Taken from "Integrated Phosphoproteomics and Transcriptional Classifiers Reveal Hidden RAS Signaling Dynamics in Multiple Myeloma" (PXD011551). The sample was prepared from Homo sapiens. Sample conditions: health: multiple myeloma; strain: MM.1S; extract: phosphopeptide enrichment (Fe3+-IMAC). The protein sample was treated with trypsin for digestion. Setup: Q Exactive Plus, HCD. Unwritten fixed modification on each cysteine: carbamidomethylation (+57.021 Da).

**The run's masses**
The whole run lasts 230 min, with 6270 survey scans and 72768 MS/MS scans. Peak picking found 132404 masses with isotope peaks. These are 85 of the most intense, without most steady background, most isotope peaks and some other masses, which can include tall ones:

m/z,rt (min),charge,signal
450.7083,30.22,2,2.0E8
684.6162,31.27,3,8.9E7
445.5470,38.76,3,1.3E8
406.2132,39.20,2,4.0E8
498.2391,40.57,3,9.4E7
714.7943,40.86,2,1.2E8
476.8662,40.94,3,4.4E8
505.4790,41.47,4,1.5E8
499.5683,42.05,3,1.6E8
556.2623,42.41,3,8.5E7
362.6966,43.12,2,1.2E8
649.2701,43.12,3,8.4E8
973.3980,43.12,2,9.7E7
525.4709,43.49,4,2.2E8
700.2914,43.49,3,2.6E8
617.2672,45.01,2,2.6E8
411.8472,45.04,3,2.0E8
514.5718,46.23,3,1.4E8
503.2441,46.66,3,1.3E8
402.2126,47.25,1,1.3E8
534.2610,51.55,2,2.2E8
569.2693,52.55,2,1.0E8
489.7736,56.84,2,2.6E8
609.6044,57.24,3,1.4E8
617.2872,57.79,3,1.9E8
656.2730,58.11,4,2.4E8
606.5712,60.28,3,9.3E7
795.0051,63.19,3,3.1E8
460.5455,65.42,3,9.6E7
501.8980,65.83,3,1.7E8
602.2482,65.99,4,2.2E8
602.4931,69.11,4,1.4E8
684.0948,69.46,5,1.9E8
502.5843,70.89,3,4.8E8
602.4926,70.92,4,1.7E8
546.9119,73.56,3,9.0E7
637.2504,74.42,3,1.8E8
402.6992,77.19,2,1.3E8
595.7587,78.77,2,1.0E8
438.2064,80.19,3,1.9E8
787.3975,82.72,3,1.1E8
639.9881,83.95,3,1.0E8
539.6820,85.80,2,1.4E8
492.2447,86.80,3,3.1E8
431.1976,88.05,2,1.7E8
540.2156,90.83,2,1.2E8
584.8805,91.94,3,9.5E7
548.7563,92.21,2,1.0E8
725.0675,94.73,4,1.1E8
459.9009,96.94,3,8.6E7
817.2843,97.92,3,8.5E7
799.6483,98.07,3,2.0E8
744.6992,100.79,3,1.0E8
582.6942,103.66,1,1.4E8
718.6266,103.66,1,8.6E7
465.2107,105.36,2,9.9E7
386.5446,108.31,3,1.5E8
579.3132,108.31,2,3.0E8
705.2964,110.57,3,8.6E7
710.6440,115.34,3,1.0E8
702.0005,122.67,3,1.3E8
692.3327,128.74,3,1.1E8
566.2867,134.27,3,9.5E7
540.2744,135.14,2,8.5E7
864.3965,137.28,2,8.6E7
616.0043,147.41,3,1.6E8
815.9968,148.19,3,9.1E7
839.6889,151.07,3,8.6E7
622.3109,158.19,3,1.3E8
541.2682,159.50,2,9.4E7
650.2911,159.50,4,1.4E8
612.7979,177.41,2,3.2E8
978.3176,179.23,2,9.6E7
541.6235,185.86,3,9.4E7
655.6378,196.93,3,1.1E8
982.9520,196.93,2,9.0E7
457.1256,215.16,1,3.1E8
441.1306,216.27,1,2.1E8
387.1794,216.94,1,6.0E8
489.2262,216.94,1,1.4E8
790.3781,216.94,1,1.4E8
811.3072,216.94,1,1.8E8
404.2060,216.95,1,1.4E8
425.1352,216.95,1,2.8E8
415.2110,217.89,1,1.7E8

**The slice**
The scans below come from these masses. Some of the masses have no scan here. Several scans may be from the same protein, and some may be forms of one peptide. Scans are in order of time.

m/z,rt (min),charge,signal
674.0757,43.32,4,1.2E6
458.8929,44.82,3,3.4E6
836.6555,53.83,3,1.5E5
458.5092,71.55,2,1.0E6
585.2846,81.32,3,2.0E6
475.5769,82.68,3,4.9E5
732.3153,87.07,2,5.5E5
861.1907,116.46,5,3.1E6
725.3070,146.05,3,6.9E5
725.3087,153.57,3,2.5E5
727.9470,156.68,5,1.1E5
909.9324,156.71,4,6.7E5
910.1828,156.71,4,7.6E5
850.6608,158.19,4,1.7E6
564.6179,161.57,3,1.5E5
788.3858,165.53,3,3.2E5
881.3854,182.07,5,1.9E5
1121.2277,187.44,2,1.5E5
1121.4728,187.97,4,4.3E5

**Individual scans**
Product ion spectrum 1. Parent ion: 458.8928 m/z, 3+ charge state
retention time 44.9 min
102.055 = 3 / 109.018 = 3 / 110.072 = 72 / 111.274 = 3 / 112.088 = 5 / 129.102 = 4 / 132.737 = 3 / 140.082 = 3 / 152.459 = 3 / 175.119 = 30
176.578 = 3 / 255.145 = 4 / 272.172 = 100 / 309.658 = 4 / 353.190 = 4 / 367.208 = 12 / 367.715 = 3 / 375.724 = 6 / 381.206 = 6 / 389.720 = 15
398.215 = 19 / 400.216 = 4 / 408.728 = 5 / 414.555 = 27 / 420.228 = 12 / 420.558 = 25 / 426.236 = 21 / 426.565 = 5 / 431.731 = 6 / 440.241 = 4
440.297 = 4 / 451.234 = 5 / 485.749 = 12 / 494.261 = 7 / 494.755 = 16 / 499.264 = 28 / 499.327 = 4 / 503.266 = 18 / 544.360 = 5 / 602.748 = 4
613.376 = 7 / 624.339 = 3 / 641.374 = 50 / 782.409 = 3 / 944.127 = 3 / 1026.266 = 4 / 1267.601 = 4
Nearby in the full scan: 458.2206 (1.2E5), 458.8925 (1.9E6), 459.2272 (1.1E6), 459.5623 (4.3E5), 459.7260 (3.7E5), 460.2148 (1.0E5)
What each peak is:
175.119,y(1) +R
272.172,y(2) +P
440.297,b(4)
641.374,b(6) +SN
389.720,b(7)^2 +H
440.241,b(8)^2 +T
255.145,y(2)-NH3
398.215,y(4)-H3PO4
499.264,y(5)-H3PO4
624.339,b(6)-NH3
381.206,b(7)-NH3^2
431.731,b(8)-NH3^2
503.266,b(10)-H3PO4^2
613.376,a(6)
426.236,parent-H3PO4^3
110.072,Imm-H
112.088,Imm-R-NH3
Interpretation: RGLLSNHTGS[+79.9663]PR
Assignment confidence: 99%
Source protein: Chromatin assembly factor 1 subunit A (CHAF1A, Q13111)

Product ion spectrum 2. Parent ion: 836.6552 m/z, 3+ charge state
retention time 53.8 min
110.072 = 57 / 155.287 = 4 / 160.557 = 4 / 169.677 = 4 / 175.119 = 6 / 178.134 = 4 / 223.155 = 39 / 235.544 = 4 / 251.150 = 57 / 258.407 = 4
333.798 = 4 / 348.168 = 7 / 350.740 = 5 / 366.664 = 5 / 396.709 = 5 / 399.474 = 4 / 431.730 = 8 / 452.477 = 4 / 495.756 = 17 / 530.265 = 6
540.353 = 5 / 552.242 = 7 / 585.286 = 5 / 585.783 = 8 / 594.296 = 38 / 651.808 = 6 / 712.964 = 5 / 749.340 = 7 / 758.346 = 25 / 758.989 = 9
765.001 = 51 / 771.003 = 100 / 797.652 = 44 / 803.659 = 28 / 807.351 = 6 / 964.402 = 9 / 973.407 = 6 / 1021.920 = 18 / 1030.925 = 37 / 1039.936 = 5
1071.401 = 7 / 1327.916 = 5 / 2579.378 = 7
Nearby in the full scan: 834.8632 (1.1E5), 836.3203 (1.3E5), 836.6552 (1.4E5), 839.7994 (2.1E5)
What each peak is:
175.119,y(1) +R
431.730,y(9)^2
495.756,y(10)^2 +Q
1071.401,y(20)^2
251.150,b(2) +HL
552.242,b(5) +DGE
530.265,y(11)-H3PO4^2
594.296,y(12)-H3PO4^2
651.808,y(13)-H3PO4^2
348.168,b(3)-H2O
223.155,a(2)
803.659,parent-H3PO4^3
110.072,Imm-H
Interpretation: HLDGEEDGSS[+79.9663]DQS[+79.9663]QASGTTGGRR via the M+1 peak
Assignment confidence: 45%
Could also be: HLDGEEDGS[+79.9663]SDQS[+79.9663]QASGTTGGRR via the M+1 peak 40%; something unlisted 15%
Source protein: Melanoma-associated antigen D2 (MAGED2, Q9UNF1)

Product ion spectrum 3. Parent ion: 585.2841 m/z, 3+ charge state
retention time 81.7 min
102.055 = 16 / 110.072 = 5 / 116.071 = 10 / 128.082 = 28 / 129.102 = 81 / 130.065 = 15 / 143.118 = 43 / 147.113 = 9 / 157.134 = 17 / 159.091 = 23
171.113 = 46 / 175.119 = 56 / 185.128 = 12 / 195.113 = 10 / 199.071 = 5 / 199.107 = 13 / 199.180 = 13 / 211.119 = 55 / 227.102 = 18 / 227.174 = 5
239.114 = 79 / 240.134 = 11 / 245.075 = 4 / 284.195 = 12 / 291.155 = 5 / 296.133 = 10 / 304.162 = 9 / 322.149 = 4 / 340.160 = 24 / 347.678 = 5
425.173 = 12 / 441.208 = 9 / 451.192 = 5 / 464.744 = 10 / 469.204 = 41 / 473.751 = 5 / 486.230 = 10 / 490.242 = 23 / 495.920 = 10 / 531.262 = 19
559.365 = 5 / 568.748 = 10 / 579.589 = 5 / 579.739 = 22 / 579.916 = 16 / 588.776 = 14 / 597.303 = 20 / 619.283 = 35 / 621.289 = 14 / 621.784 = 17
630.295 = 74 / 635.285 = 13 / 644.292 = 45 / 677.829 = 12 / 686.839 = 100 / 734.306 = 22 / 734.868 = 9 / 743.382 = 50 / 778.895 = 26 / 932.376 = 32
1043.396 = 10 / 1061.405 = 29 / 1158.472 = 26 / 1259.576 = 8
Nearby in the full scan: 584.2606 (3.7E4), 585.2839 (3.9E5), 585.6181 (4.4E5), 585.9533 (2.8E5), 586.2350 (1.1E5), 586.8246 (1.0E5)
What each peak is:
147.113,y(1) +K
559.365,y(4) +QKR
473.751,y(7)^2 +EEE
531.262,y(8)^2 +D
588.776,y(9)^2 +D
171.113,b(2) +VA
284.195,b(3) +I
129.102,y(1)-H2O
464.744,y(7)-H2O^2
1259.576,y(10)-H3PO4
630.295,y(10)-H3PO4^2
686.839,y(11)-H3PO4^2
743.382,y(12)-H3PO4^2
778.895,y(13)-H3PO4^2
143.118,a(2)
102.055,Imm-E
Interpretation: VAILT[+79.9663]DDEEEQKRK
Assignment confidence: 99%
Source protein: Major facilitator superfamily domain-containing protein 6 (MFSD6, Q6ZSS7)

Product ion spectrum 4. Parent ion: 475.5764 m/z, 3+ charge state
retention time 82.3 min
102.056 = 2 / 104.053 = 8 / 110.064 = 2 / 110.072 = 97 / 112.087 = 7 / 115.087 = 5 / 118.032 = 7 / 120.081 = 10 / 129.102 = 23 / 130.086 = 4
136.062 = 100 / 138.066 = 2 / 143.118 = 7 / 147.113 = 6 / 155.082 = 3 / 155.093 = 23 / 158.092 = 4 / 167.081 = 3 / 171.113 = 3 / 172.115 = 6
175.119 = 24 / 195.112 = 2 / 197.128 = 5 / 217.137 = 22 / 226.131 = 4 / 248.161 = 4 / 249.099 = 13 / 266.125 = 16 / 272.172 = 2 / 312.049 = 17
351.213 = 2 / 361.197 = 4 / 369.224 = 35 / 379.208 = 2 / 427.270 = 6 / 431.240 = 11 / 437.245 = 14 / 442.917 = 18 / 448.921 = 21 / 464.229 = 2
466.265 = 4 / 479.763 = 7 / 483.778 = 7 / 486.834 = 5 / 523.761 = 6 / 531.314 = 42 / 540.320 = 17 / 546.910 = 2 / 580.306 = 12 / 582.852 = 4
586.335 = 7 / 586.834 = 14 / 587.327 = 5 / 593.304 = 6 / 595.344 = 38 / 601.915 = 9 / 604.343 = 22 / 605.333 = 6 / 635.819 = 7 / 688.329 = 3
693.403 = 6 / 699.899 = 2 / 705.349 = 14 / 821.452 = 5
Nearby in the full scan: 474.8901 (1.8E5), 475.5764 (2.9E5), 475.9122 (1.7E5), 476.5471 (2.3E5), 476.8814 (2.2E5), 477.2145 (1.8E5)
What each peak is:
175.119,y(1) +R
272.172,y(2) +P
369.224,y(3) +P
523.761,y(9)^2
580.306,y(10)^2 +L
266.125,b(2) +HQ
379.208,b(3) +L
158.092,y(1)-NH3
531.314,y(10)-H3PO4^2
595.344,y(11)-H3PO4^2
635.819,y(11)-NH3^2
249.099,b(2)-NH3
361.197,b(3)-H2O
479.763,b(9)-H3PO4^2
351.213,a(3)
442.917,parent-H3PO4^3
143.118,int. LG-CO
155.082,int. GP
171.113,int. LG
195.112,int. PP
110.072,Imm-H
112.087,Imm-R-NH3
Interpretation: HQLGPSLRS[+79.9663]PPR
Assignment confidence: 90%
Could also be: HQLGPS[+79.9663]LRSPPR 10%
Source protein: Lysine-specific demethylase 2B (KDM2B, Q8NHM5)

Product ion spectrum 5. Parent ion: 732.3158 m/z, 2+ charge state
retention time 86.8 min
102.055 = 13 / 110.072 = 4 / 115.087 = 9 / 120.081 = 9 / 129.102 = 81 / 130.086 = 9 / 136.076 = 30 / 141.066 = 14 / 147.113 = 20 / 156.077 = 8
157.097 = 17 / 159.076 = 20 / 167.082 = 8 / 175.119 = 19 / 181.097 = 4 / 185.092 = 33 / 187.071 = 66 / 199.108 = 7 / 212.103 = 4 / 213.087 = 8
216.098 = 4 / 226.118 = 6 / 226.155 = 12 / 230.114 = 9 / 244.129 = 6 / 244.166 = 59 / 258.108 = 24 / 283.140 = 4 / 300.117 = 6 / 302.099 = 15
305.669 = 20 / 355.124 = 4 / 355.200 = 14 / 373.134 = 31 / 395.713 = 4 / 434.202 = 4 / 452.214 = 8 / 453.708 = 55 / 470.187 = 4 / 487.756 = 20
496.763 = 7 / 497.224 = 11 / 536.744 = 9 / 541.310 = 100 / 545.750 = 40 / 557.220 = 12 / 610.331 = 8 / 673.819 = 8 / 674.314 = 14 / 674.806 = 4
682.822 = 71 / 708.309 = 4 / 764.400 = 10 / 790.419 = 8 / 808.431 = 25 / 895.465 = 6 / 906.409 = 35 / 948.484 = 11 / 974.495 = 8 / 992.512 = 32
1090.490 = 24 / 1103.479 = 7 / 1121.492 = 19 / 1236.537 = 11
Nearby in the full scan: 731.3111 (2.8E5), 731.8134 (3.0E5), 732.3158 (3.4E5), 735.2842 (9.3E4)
What each peak is: no ion series assigned
Interpretation: unassigned

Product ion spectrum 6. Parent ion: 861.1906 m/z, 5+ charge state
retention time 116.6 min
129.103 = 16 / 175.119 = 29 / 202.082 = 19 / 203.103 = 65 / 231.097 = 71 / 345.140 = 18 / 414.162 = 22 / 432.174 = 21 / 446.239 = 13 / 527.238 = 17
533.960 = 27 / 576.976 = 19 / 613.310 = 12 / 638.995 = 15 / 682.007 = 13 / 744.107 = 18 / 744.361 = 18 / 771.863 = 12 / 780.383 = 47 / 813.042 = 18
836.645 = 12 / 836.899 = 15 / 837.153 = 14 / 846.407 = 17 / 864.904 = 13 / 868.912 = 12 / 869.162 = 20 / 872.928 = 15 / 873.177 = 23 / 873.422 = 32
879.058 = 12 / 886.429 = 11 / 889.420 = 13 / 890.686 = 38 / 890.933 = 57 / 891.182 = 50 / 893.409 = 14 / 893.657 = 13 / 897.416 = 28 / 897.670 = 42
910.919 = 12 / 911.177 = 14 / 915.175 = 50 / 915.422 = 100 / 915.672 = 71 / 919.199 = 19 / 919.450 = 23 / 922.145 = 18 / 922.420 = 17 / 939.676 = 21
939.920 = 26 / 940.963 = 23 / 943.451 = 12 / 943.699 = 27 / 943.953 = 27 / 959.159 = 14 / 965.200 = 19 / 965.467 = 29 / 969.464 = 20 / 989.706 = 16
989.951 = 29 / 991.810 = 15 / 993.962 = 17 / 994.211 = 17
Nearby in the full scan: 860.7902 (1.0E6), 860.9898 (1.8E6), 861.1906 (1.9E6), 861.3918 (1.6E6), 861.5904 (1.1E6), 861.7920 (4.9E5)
What each peak is:
175.119,y(1) +R
533.960,y(13)^3
576.976,y(14)^3 +E
638.995,y(16)^3 +GE
682.007,y(17)^3 +E
813.042,y(20)^3 +PES[+79.9663]
231.097,b(2) +TE
345.140,b(3) +N
432.174,b(4) +S
414.162,b(4)-H2O
203.103,a(2)
Interpretation: TENSLANENQQPIKS[+79.9663]EPES[+79.9663]EGEEPKRPPGICERPHR via the M+2 peak
Assignment confidence: 60%
Could also be: TENS[+79.9663]LANENQQPIKS[+79.9663]EPESEGEEPKRPPGICERPHR via the M+2 peak 10%; TENS[+79.9663]LANENQQPIKSEPES[+79.9663]EGEEPKRPPGICERPHR via the M+2 peak 5%; something unlisted 25%
Source protein: Lysine-specific demethylase 2B (KDM2B, Q8NHM5), if the peptide is right

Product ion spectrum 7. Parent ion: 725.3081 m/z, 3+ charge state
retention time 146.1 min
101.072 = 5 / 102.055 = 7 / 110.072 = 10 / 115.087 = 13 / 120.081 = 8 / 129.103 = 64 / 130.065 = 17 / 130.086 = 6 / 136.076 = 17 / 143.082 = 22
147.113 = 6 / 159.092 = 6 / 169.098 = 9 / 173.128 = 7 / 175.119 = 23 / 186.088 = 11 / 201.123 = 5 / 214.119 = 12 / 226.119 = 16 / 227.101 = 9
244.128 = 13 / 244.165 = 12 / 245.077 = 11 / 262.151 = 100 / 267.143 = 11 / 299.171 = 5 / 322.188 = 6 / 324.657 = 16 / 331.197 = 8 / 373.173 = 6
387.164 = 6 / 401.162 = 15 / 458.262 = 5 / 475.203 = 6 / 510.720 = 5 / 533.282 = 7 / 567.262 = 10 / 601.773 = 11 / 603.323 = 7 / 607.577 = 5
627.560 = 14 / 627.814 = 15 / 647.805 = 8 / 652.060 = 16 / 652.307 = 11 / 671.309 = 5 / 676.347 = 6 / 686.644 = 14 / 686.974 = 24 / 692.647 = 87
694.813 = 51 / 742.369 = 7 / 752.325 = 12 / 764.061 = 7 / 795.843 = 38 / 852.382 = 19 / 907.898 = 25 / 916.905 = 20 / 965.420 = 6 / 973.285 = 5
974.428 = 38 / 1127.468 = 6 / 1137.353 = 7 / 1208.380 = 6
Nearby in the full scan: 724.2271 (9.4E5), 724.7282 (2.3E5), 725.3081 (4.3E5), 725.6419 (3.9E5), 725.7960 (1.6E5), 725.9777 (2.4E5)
What each peak is:
175.119,y(1) +R
262.151,y(2) +S
533.282,y(4) +RD
267.143,y(4)^2
324.657,y(5)^2 +D
475.203,y(8)^2 +GED
510.720,y(9)^2 +A
567.262,y(10)^2 +L
244.128,b(2) +KD
373.173,b(3) +E
601.773,y(11)-H3PO4^2
694.813,y(12)-H3PO4^2
752.325,y(13)-H3PO4^2
795.843,y(14)-H3PO4^2
852.382,y(15)-H3PO4^2
916.905,y(16)-H3PO4^2
974.428,y(17)-H3PO4^2
226.119,b(2)-H2O
227.101,b(2)-NH3
907.898,b(16)-H3PO4^2
692.647,parent-H3PO4^3
173.128,int. LS-CO
201.123,int. LS
245.077,int. DE
387.164,int. DDR
102.055,Imm-E
159.092,Imm-W
Interpretation: KDELSDWS[+79.9663]LAGEDDRDSR
Assignment confidence: 99%
Source protein: RNA-binding protein FXR1 (FXR1, P51114)

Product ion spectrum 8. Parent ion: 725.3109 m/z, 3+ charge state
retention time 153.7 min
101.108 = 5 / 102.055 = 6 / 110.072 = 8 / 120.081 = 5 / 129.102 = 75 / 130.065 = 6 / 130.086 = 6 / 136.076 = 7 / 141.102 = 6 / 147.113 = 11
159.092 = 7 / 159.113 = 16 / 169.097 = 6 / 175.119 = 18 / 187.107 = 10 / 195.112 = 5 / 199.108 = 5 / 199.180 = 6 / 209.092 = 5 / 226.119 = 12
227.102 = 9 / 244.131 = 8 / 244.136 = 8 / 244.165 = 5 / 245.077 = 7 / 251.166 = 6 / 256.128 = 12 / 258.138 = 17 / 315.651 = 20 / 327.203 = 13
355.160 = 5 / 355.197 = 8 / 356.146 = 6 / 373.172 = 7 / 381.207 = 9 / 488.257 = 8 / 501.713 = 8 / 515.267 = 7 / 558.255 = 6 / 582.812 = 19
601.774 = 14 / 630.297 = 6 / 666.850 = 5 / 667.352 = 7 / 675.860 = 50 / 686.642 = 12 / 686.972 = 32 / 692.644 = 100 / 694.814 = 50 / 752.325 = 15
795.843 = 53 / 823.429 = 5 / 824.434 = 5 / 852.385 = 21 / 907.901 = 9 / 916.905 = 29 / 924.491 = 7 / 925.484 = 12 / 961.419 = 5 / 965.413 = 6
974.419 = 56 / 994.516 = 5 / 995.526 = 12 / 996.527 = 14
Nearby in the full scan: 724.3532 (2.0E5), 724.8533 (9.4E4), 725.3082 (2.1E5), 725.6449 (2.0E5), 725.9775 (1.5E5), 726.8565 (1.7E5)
The same precursor as scan 7, but 8 min later. A modification may sit on another residue here, which would move the fragments between the two sites. Shared peaks include that scan's b(2), b(3) and y(1).
What each peak is:
175.119,y(1) +R
244.131,b(2) +KD
373.172,b(3) +E
961.419,b(8)
916.905,b(16)^2
244.136,y(2)-H3PO4
515.267,y(4)-H3PO4
258.138,y(4)-H3PO4^2
630.297,y(5)-H3PO4
315.651,y(5)-H3PO4^2
501.713,y(9)-H3PO4^2
558.255,y(10)-H3PO4^2
601.774,y(11)-H3PO4^2
694.814,y(12)-H3PO4^2
752.325,y(13)-H3PO4^2
795.843,y(14)-H3PO4^2
852.385,y(15)-H3PO4^2
974.419,y(17)-H3PO4^2
226.119,b(2)-H2O
227.102,b(2)-NH3
355.160,b(3)-H2O
356.146,b(3)-NH3
907.901,b(16)-H2O^2
101.108,a(1)
692.644,parent-H3PO4^3
245.077,int. DE
102.055,Imm-E
159.092,Imm-W
Interpretation: KDELSDWSLAGEDDRDS[+79.9663]R
Assignment confidence: 90%
Source protein: RNA-binding protein FXR1 (FXR1, P51114)

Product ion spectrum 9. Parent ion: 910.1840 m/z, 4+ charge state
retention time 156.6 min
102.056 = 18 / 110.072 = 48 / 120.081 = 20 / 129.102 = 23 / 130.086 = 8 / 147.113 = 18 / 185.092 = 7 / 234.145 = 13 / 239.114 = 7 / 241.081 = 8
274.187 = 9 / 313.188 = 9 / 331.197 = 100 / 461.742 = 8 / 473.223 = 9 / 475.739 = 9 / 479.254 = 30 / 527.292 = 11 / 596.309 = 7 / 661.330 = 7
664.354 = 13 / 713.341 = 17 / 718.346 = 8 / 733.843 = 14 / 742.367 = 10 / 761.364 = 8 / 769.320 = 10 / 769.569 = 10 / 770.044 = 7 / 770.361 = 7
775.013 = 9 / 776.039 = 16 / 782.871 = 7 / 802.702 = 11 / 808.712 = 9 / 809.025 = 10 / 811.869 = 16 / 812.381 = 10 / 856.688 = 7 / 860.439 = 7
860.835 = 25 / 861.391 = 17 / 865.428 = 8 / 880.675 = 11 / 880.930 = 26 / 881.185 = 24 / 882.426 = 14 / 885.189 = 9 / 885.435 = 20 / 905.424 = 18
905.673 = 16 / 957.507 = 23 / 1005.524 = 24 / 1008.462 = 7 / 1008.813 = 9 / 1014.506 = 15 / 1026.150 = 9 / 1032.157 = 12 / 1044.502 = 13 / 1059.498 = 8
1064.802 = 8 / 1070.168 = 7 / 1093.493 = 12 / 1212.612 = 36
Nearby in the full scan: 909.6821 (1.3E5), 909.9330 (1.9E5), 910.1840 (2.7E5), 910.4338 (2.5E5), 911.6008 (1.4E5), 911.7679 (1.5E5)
What each peak is:
147.113,y(1) +K
234.145,y(2) +S
331.197,y(3) +P
1014.506,y(10)
1212.612,y(12) +PT
1093.493,b(19)^2
775.013,b(20)^3 +H
1064.802,b(29)^3
129.102,y(1)-H2O
130.086,y(1)-NH3
313.188,y(3)-H2O
1005.524,b(10)-H3PO4
713.341,b(13)-H3PO4^2
1044.502,b(19)-H3PO4^2
885.189,parent-H3PO4^4
905.424,parent-NH3^4
102.056,Imm-E
110.072,Imm-H
885.435,parent-H3PO4^4+i
905.673,parent-NH3^4+i
Interpretation: RGLLSNHTGS[+79.9663]PRS[+79.9663]PSTTYLHTPTPSEDAAIPSK via the M+2 peak
Assignment confidence: 55%
Could also be: RGLLS[+79.9663]NHTGSPRS[+79.9663]PSTTYLHTPTPSEDAAIPSK via the M+2 peak 15%; RGLLSNHT[+79.9663]GSPRS[+79.9663]PSTTYLHTPTPSEDAAIPSK via the M+2 peak 5%; something unlisted 25%
Source protein: Chromatin assembly factor 1 subunit A (CHAF1A, Q13111), if the peptide is right

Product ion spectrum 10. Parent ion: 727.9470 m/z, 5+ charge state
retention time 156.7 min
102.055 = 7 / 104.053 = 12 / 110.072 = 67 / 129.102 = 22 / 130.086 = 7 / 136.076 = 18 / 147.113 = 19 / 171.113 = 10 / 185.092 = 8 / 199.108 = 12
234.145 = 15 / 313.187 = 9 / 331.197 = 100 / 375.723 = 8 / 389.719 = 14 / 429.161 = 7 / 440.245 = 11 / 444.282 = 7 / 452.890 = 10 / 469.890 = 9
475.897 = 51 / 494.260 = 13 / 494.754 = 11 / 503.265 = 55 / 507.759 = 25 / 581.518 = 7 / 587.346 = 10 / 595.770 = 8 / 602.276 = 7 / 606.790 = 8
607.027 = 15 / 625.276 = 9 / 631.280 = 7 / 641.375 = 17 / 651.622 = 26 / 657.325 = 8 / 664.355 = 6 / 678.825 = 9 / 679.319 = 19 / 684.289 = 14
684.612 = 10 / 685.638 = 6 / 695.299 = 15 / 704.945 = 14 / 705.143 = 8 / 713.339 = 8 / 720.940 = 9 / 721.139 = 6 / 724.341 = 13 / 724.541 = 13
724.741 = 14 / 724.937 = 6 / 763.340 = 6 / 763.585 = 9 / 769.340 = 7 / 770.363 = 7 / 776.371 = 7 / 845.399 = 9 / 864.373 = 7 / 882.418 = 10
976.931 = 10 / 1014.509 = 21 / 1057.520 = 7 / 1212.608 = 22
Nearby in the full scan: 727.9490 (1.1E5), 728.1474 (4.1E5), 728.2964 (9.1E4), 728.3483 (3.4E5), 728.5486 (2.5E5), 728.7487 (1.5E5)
Compared with scan 1, the neutral mass is about 2261.04 Da heavier. Shared peaks include scan 1's b(6), b(7)^2 and b(8)^2.
What each peak is:
147.113,y(1) +K
234.145,y(2) +S
331.197,y(3) +P
444.282,y(4) +I
1014.509,y(10)
507.759,y(10)^2
1212.608,y(12) +PT
641.375,b(6)
389.719,b(7)^2 +H
440.245,b(8)^2 +T
678.825,b(12)^2
452.890,b(12)^3
129.102,y(1)-H2O
130.086,y(1)-NH3
313.187,y(3)-H2O
503.265,b(10)-H3PO4^2
713.339,b(13)-H3PO4^2
724.341,parent-H2O^5
724.541,parent-NH3^5
171.113,int. GL
185.092,int. PS
199.108,int. TP
429.161,int. PSED
102.055,Imm-E
110.072,Imm-H
136.076,Imm-Y
724.741,parent-NH3^5+i
724.937,parent-NH3^5+2i
Interpretation: RGLLSNHTGS[+79.9663]PRS[+79.9663]PSTTYLHTPTPSEDAAIPSK
Assignment confidence: 70%
Could also be: RGLLSNHTGS[+79.9663]PRSPSTTYLHT[+79.9663]PTPSEDAAIPSK 5%; something unlisted 25%
Source protein: Chromatin assembly factor 1 subunit A (CHAF1A, Q13111), if the peptide is right

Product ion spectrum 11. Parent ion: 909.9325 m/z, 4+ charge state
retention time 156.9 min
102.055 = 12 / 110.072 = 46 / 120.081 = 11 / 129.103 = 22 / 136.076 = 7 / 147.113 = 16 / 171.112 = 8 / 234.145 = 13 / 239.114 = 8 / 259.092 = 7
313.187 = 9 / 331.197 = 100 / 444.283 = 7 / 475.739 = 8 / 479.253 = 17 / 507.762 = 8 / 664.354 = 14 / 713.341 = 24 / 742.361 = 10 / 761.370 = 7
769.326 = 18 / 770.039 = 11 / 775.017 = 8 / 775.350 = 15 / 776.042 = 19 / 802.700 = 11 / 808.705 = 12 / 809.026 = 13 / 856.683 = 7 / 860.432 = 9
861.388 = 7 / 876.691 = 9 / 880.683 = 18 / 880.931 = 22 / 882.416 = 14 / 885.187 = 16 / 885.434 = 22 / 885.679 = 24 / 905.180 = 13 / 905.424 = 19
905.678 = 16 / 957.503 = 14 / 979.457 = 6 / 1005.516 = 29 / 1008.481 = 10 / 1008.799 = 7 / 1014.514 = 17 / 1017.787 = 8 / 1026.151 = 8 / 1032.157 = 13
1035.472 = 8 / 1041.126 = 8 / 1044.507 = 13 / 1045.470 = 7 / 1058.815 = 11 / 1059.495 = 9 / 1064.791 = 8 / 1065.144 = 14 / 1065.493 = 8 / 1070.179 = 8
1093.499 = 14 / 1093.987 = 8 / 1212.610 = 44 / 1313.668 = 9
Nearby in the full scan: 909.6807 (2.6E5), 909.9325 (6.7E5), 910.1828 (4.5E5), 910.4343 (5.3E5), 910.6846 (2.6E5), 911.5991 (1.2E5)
What each peak is:
147.113,y(1) +K
234.145,y(2) +S
331.197,y(3) +P
444.283,y(4) +I
1014.514,y(10)
507.762,y(10)^2
1212.610,y(12) +PT
1313.668,y(13) +T
1008.481,y(19)^2
1093.499,b(19)^2
775.017,b(20)^3 +H
808.705,b(21)^3 +T
1041.126,b(28)^3
1064.791,b(29)^3 +A
129.103,y(1)-H2O
313.187,y(3)-H2O
1005.516,b(10)-H3PO4
713.341,b(13)-H3PO4^2
1044.507,b(19)-H3PO4^2
885.187,parent-H3PO4^4
905.180,parent-H2O^4
905.424,parent-NH3^4
171.112,int. GL
239.114,int. HT
479.253,int. TTYL
102.055,Imm-E
110.072,Imm-H
136.076,Imm-Y
775.350,b(20)^3+i
885.434,parent-H3PO4^4+i
885.679,parent-H3PO4^4+2i
905.678,parent-NH3^4+i
Interpretation: RGLLSNHTGS[+79.9663]PRS[+79.9663]PSTTYLHTPTPSEDAAIPSK via the M+1 peak
Assignment confidence: 50%
Could also be: RGLLS[+79.9663]NHTGSPRS[+79.9663]PSTTYLHTPTPSEDAAIPSK via the M+1 peak 15%; RGLLSNHT[+79.9663]GSPRS[+79.9663]PSTTYLHTPTPSEDAAIPSK via the M+1 peak 5%; something unlisted 30%
Source protein: Chromatin assembly factor 1 subunit A (CHAF1A, Q13111), if the peptide is right

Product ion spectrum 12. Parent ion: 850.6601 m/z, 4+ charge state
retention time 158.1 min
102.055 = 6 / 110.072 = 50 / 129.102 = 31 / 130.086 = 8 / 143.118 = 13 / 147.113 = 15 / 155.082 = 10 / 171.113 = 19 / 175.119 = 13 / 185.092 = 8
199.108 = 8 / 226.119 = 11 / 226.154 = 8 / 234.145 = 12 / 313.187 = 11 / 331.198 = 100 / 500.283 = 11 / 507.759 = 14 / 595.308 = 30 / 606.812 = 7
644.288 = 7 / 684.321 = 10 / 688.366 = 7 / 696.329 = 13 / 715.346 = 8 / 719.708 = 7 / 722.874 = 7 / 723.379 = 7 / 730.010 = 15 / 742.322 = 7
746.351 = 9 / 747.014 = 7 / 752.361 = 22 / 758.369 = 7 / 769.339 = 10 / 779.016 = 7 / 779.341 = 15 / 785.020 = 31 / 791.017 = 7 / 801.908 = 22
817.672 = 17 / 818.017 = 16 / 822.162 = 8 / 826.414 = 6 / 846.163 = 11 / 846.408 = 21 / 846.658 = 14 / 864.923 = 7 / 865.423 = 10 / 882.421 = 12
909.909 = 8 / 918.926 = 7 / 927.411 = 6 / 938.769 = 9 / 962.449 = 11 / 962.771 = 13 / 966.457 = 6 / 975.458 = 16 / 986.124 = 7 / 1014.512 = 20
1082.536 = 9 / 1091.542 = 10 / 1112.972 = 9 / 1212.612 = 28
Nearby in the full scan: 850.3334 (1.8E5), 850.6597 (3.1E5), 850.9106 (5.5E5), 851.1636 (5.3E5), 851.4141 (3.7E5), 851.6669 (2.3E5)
What each peak is:
147.113,y(1) +K
234.145,y(2) +S
331.198,y(3) +P
1014.512,y(10)
507.759,y(10)^2
1212.612,y(12) +PT
606.812,y(12)^2
171.113,b(2) +GL
723.379,b(7)
918.926,b(17)^2
975.458,b(18)^2 +L
696.329,b(19)^3 +H
730.010,b(20)^3 +T
938.769,b(26)^3
962.449,b(27)^3 +A
986.124,b(28)^3 +A
129.102,y(1)-H2O
130.086,y(1)-NH3
313.187,y(3)-H2O
1091.542,y(21)-H3PO4^2
595.308,b(12)-H3PO4^2
909.909,b(17)-H2O^2
966.457,b(18)-H2O^2
143.118,a(2)
846.163,parent-H2O^4
846.408,parent-NH3^4
185.092,int. SP
199.108,int. TP
102.055,Imm-E
110.072,Imm-H
846.658,parent-NH3^4+i
Interpretation: GLLSNHTGSPRS[+79.9663]PSTTYLHTPTPSEDAAIPSK
Assignment confidence: 60%
Could also be: GLLSNHTGS[+79.9663]PRSPSTTYLHTPTPSEDAAIPSK 20%; something unlisted 20%
Source protein: Chromatin assembly factor 1 subunit A (CHAF1A, Q13111), if the peptide is right

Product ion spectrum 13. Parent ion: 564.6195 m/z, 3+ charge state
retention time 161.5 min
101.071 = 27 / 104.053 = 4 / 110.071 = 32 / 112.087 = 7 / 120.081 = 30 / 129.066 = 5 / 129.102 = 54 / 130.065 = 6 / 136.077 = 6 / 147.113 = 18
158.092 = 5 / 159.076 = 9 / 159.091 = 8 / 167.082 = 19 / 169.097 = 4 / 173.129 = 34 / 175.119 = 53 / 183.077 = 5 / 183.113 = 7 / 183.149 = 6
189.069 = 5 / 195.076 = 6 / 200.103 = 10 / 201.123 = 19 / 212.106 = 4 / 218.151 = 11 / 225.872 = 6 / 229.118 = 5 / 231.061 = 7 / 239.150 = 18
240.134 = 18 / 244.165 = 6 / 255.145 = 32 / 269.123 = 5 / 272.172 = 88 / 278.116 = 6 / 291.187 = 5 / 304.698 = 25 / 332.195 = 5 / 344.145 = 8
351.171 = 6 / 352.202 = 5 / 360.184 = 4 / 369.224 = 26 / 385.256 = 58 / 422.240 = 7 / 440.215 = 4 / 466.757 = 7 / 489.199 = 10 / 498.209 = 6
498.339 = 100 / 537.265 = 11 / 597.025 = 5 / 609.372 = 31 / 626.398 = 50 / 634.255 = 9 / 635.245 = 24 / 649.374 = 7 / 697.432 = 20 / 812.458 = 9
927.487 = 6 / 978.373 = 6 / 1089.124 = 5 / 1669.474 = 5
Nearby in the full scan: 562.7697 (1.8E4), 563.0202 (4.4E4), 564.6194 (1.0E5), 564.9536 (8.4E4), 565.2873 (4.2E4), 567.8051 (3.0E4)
What each peak is:
175.119,y(1) +R
272.172,y(2) +P
385.256,y(3) +L
498.339,y(4) +I
626.398,y(5) +Q
697.432,y(6) +A
812.458,y(7) +D
927.487,y(8) +D
269.123,b(4)^2
498.209,b(8)^2
158.092,y(1)-NH3
255.145,y(2)-NH3
609.372,y(5)-NH3
239.150,b(2)-H2O
240.134,b(2)-NH3
120.081,b(2)-H2O^2
634.255,b(5)-H2O
635.245,b(5)-NH3
978.373,b(8)-NH3
489.199,b(8)-H2O^2
101.071,a(1)
200.103,int. AQ
201.123,int. DI-CO
229.118,int. DI
231.061,int. DD
344.145,int. DID
112.087,Imm-R-NH3
Interpretation: QKT[+79.9663]VDIDDAQILPR
Assignment confidence: 99%
Source protein: Ral GTPase-activating protein subunit alpha-1 (RALGAPA1, Q6GYQ0)

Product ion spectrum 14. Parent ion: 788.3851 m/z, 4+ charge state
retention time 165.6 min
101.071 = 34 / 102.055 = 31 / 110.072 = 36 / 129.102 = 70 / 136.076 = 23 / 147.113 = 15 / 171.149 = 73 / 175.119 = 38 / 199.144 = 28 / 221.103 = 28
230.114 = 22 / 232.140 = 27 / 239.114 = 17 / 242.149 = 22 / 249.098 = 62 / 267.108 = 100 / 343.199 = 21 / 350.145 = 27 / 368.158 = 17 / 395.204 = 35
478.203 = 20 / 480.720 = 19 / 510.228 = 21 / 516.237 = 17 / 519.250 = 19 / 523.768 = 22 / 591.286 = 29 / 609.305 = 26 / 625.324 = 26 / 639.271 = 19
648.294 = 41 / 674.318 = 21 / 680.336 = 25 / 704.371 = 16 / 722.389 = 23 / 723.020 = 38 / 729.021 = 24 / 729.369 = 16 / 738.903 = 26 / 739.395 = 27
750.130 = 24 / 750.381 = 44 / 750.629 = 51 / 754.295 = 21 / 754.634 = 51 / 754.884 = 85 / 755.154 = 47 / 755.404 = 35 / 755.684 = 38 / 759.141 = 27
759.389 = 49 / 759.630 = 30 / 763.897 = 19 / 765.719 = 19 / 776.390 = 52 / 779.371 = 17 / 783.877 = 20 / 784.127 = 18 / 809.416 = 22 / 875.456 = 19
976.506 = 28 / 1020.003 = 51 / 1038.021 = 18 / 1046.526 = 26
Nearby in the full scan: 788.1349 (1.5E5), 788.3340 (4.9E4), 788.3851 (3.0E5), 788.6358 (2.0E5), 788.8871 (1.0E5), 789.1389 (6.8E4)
What each peak is:
175.119,y(1) +R
519.250,y(4) +EQS
648.294,y(5) +E
776.390,y(6) +K
875.456,y(7) +V
976.506,y(8) +T
267.108,b(2) +EH
368.158,b(3) +T
609.305,b(5) +QL
722.389,b(6) +L
249.098,b(2)-H2O
350.145,b(3)-H2O
478.203,b(4)-H2O
591.286,b(5)-H2O
704.371,b(6)-H2O
102.055,a(1)
239.114,a(2)
783.877,parent-NH3^4
343.199,int. TQL
101.071,Imm-Q
110.072,Imm-H
784.127,parent-NH3^4+i
Interpretation: EHTQLLQQS[+79.9663]SSQKDEILQTVKEEQSR via the M+1 peak
Assignment confidence: 40%
Could also be: EHTQLLQQSS[+79.9663]SQKDEILQTVKEEQSR via the M+1 peak 25%; EHTQLLQQSSS[+79.9663]QKDEILQTVKEEQSR via the M+1 peak 20%; something unlisted 15%
Source protein: E3 ubiquitin-protein ligase LRSAM1 (LRSAM1, Q6UWE0)

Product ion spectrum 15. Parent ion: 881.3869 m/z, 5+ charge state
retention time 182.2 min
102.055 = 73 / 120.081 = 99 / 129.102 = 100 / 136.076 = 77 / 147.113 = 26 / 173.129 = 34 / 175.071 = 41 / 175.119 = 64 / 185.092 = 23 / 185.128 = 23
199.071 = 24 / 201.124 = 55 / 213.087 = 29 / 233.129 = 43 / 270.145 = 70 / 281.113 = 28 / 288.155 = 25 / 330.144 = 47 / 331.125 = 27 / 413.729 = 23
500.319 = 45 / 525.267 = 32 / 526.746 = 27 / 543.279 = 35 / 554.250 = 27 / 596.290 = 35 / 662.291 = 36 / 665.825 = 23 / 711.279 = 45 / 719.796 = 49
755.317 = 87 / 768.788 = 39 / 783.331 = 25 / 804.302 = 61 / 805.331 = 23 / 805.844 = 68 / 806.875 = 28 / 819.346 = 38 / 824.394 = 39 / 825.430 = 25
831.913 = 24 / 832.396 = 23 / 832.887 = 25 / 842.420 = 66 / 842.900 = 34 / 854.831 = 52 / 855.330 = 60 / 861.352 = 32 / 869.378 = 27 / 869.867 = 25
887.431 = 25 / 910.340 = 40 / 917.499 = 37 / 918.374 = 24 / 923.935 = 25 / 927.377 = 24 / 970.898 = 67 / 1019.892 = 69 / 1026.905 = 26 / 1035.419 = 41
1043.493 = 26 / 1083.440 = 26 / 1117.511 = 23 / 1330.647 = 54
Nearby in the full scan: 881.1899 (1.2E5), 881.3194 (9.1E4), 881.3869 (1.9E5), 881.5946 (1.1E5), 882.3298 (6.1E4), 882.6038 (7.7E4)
What each peak is:
175.119,y(1) +R
711.279,y(12)^2
768.788,y(13)^2 +D
804.302,y(14)^2 +A
854.831,y(15)^2 +T
1019.892,y(18)^2 +SDQ
175.071,b(2) +SS
288.155,b(3) +I
917.499,b(9)
1330.647,b(13)
665.825,b(13)^2
596.290,y(5)-H3PO4
554.250,y(10)-H3PO4^2
662.291,y(12)-H3PO4^2
719.796,y(13)-H3PO4^2
755.317,y(14)-H3PO4^2
805.844,y(15)-H3PO4^2
869.867,y(16)-H3PO4^2
910.340,y(16)-NH3^2
927.377,y(17)-H3PO4^2
970.898,y(18)-H3PO4^2
1035.419,y(19)-H3PO4^2
270.145,b(3)-H2O
543.279,b(6)-H2O
887.431,b(17)-NH3^2
173.129,int. SI-CO
185.092,int. DP-CO
201.124,int. SI
213.087,int. DP
331.125,int. DNT
102.055,Imm-E
136.076,Imm-Y
855.330,y(15)^2+i
Interpretation: SSISSVLKDPDSNPYSLLDNTESDQTADTDASESHHS[+79.9663]TNR via the M+2 peak
Assignment confidence: 60%
Could also be: SSISSVLKDPDSNPYSLLDNTESDQTADTDASESHHST[+79.9663]NR via the M+2 peak 15%; SSISSVLKDPDSNPYSLLDNTESDQTADTDASES[+79.9663]HHSTNR via the M+2 peak 5%; something unlisted 20%
Source protein: RNA-binding protein FXR1 (FXR1, P51114), if the peptide is right

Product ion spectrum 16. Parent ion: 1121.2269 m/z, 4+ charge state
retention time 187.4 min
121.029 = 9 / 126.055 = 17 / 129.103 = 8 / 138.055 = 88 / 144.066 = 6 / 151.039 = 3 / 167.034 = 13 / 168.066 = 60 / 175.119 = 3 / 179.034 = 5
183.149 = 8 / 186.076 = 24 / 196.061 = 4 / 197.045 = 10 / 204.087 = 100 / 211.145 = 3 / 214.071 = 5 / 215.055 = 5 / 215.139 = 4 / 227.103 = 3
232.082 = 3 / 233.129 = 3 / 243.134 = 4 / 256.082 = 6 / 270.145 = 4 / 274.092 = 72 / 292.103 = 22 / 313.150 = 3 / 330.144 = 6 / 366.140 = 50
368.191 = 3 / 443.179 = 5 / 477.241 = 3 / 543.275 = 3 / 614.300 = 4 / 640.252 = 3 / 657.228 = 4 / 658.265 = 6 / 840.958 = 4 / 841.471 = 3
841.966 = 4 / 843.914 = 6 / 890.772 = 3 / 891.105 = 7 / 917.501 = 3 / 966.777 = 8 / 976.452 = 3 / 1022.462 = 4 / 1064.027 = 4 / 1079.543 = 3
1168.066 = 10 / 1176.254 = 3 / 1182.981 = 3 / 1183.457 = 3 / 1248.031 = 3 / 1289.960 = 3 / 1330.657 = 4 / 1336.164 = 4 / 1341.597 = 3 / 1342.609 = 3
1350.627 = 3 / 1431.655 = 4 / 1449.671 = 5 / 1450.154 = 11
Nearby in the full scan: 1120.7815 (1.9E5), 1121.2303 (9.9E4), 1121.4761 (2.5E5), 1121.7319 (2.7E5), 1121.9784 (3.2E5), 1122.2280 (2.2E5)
What each peak is: no ion series assigned
Interpretation: no peptide assigned

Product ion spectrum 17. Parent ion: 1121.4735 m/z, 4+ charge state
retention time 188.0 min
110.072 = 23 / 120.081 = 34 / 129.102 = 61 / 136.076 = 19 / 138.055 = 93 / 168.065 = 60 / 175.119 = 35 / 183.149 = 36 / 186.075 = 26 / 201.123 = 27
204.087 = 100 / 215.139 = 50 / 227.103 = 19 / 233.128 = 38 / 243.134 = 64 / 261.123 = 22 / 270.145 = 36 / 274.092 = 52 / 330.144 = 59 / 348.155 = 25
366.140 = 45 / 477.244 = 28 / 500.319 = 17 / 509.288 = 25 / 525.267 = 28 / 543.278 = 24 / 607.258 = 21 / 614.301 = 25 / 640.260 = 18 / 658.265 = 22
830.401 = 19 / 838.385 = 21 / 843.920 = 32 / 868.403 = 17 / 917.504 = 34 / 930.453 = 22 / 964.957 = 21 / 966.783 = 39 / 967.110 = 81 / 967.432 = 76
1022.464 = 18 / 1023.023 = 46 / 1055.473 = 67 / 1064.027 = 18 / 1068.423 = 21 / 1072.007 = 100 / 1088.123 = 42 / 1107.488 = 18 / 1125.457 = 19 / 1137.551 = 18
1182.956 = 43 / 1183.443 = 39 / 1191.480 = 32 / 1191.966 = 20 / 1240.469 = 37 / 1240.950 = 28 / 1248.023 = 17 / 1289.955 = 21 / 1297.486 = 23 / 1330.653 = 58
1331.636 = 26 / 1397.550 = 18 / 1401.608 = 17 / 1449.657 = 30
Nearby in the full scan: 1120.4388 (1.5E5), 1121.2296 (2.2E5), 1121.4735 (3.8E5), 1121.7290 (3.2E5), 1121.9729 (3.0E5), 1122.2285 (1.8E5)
What each peak is:
175.119,y(1) +R
477.244,y(4) +STN
614.301,y(5) +H
838.385,y(7) +SH
967.432,y(8) +E
917.504,b(9)
1330.653,b(13)
1107.488,y(10)-H3PO4
1182.956,y(21)-H3PO4^2
1240.469,y(22)-H3PO4^2
270.145,b(3)-H2O
543.278,b(6)-H2O
830.401,b(16)-H2O^2
330.144,int. PYS-H2O
348.155,int. PYS
110.072,Imm-H
136.076,Imm-Y
Interpretation: SSISSVLKDPDSNPYSLLDNTES[+79.9663]DQTADTDAS[+79.9663]ESHHSTNR via the M+2 peak
Assignment confidence: 15%
Could also be: SSISSVLKDPDSNPYSLLDNT[+79.9663]ESDQTADTDAS[+79.9663]ESHHSTNR via the M+2 peak 15%; SSISSVLKDPDSNPYSLLDNT[+79.9663]ES[+79.9663]DQTADTDASESHHSTNR via the M+2 peak 10%; SSISSVLKDPDSNPYSLLDNTES[+79.9663]DQT[+79.9663]ADTDASESHHSTNR via the M+2 peak 10%; something unlisted 50%
Source protein: RNA-binding protein FXR1 (FXR1, P51114), if the peptide is right

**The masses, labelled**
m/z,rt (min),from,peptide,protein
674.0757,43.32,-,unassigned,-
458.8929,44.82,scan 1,RGLLSNHTGS[+79.9663]PR,CHAF1A
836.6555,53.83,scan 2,HLDGEEDGSS[+79.9663]DQS[+79.9663]QASGTTGGRR via the M+1 peak (site uncertain),MAGED2
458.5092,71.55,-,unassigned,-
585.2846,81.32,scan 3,VAILT[+79.9663]DDEEEQKRK,MFSD6
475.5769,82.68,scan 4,HQLGPSLRS[+79.9663]PPR (site uncertain),KDM2B
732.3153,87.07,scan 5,unassigned,-
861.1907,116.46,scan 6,TENSLANENQQPIKS[+79.9663]EPES[+79.9663]EGEEPKRPPGICERPHR via the M+2 peak (uncertain),"KDM2B, if the peptide is right"
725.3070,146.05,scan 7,KDELSDWS[+79.9663]LAGEDDRDSR,FXR1
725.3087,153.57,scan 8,KDELSDWSLAGEDDRDS[+79.9663]R,FXR1
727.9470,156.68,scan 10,RGLLSNHTGS[+79.9663]PRS[+79.9663]PSTTYLHTPTPSEDAAIPSK (uncertain),"CHAF1A, if the peptide is right"
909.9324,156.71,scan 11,RGLLSNHTGS[+79.9663]PRS[+79.9663]PSTTYLHTPTPSEDAAIPSK via the M+1 peak (uncertain),"CHAF1A, if the peptide is right"
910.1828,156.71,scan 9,RGLLSNHTGS[+79.9663]PRS[+79.9663]PSTTYLHTPTPSEDAAIPSK via the M+2 peak (uncertain),"CHAF1A, if the peptide is right"
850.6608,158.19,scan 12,GLLSNHTGSPRS[+79.9663]PSTTYLHTPTPSEDAAIPSK (uncertain),"CHAF1A, if the peptide is right"
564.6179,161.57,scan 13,QKT[+79.9663]VDIDDAQILPR,RALGAPA1
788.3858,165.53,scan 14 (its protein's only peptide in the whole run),EHTQLLQQS[+79.9663]SSQKDEILQTVKEEQSR via the M+1 peak (site uncertain),LRSAM1 (rests on one peptide)
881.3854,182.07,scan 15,SSISSVLKDPDSNPYSLLDNTESDQTADTDASESHHS[+79.9663]TNR via the M+2 peak (uncertain),"FXR1, if the peptide is right"
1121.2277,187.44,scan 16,unassigned,-
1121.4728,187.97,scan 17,SSISSVLKDPDSNPYSLLDNTES[+79.9663]DQTADTDAS[+79.9663]ESHHSTNR via the M+2 peak (only a guess),"FXR1, if the peptide is right"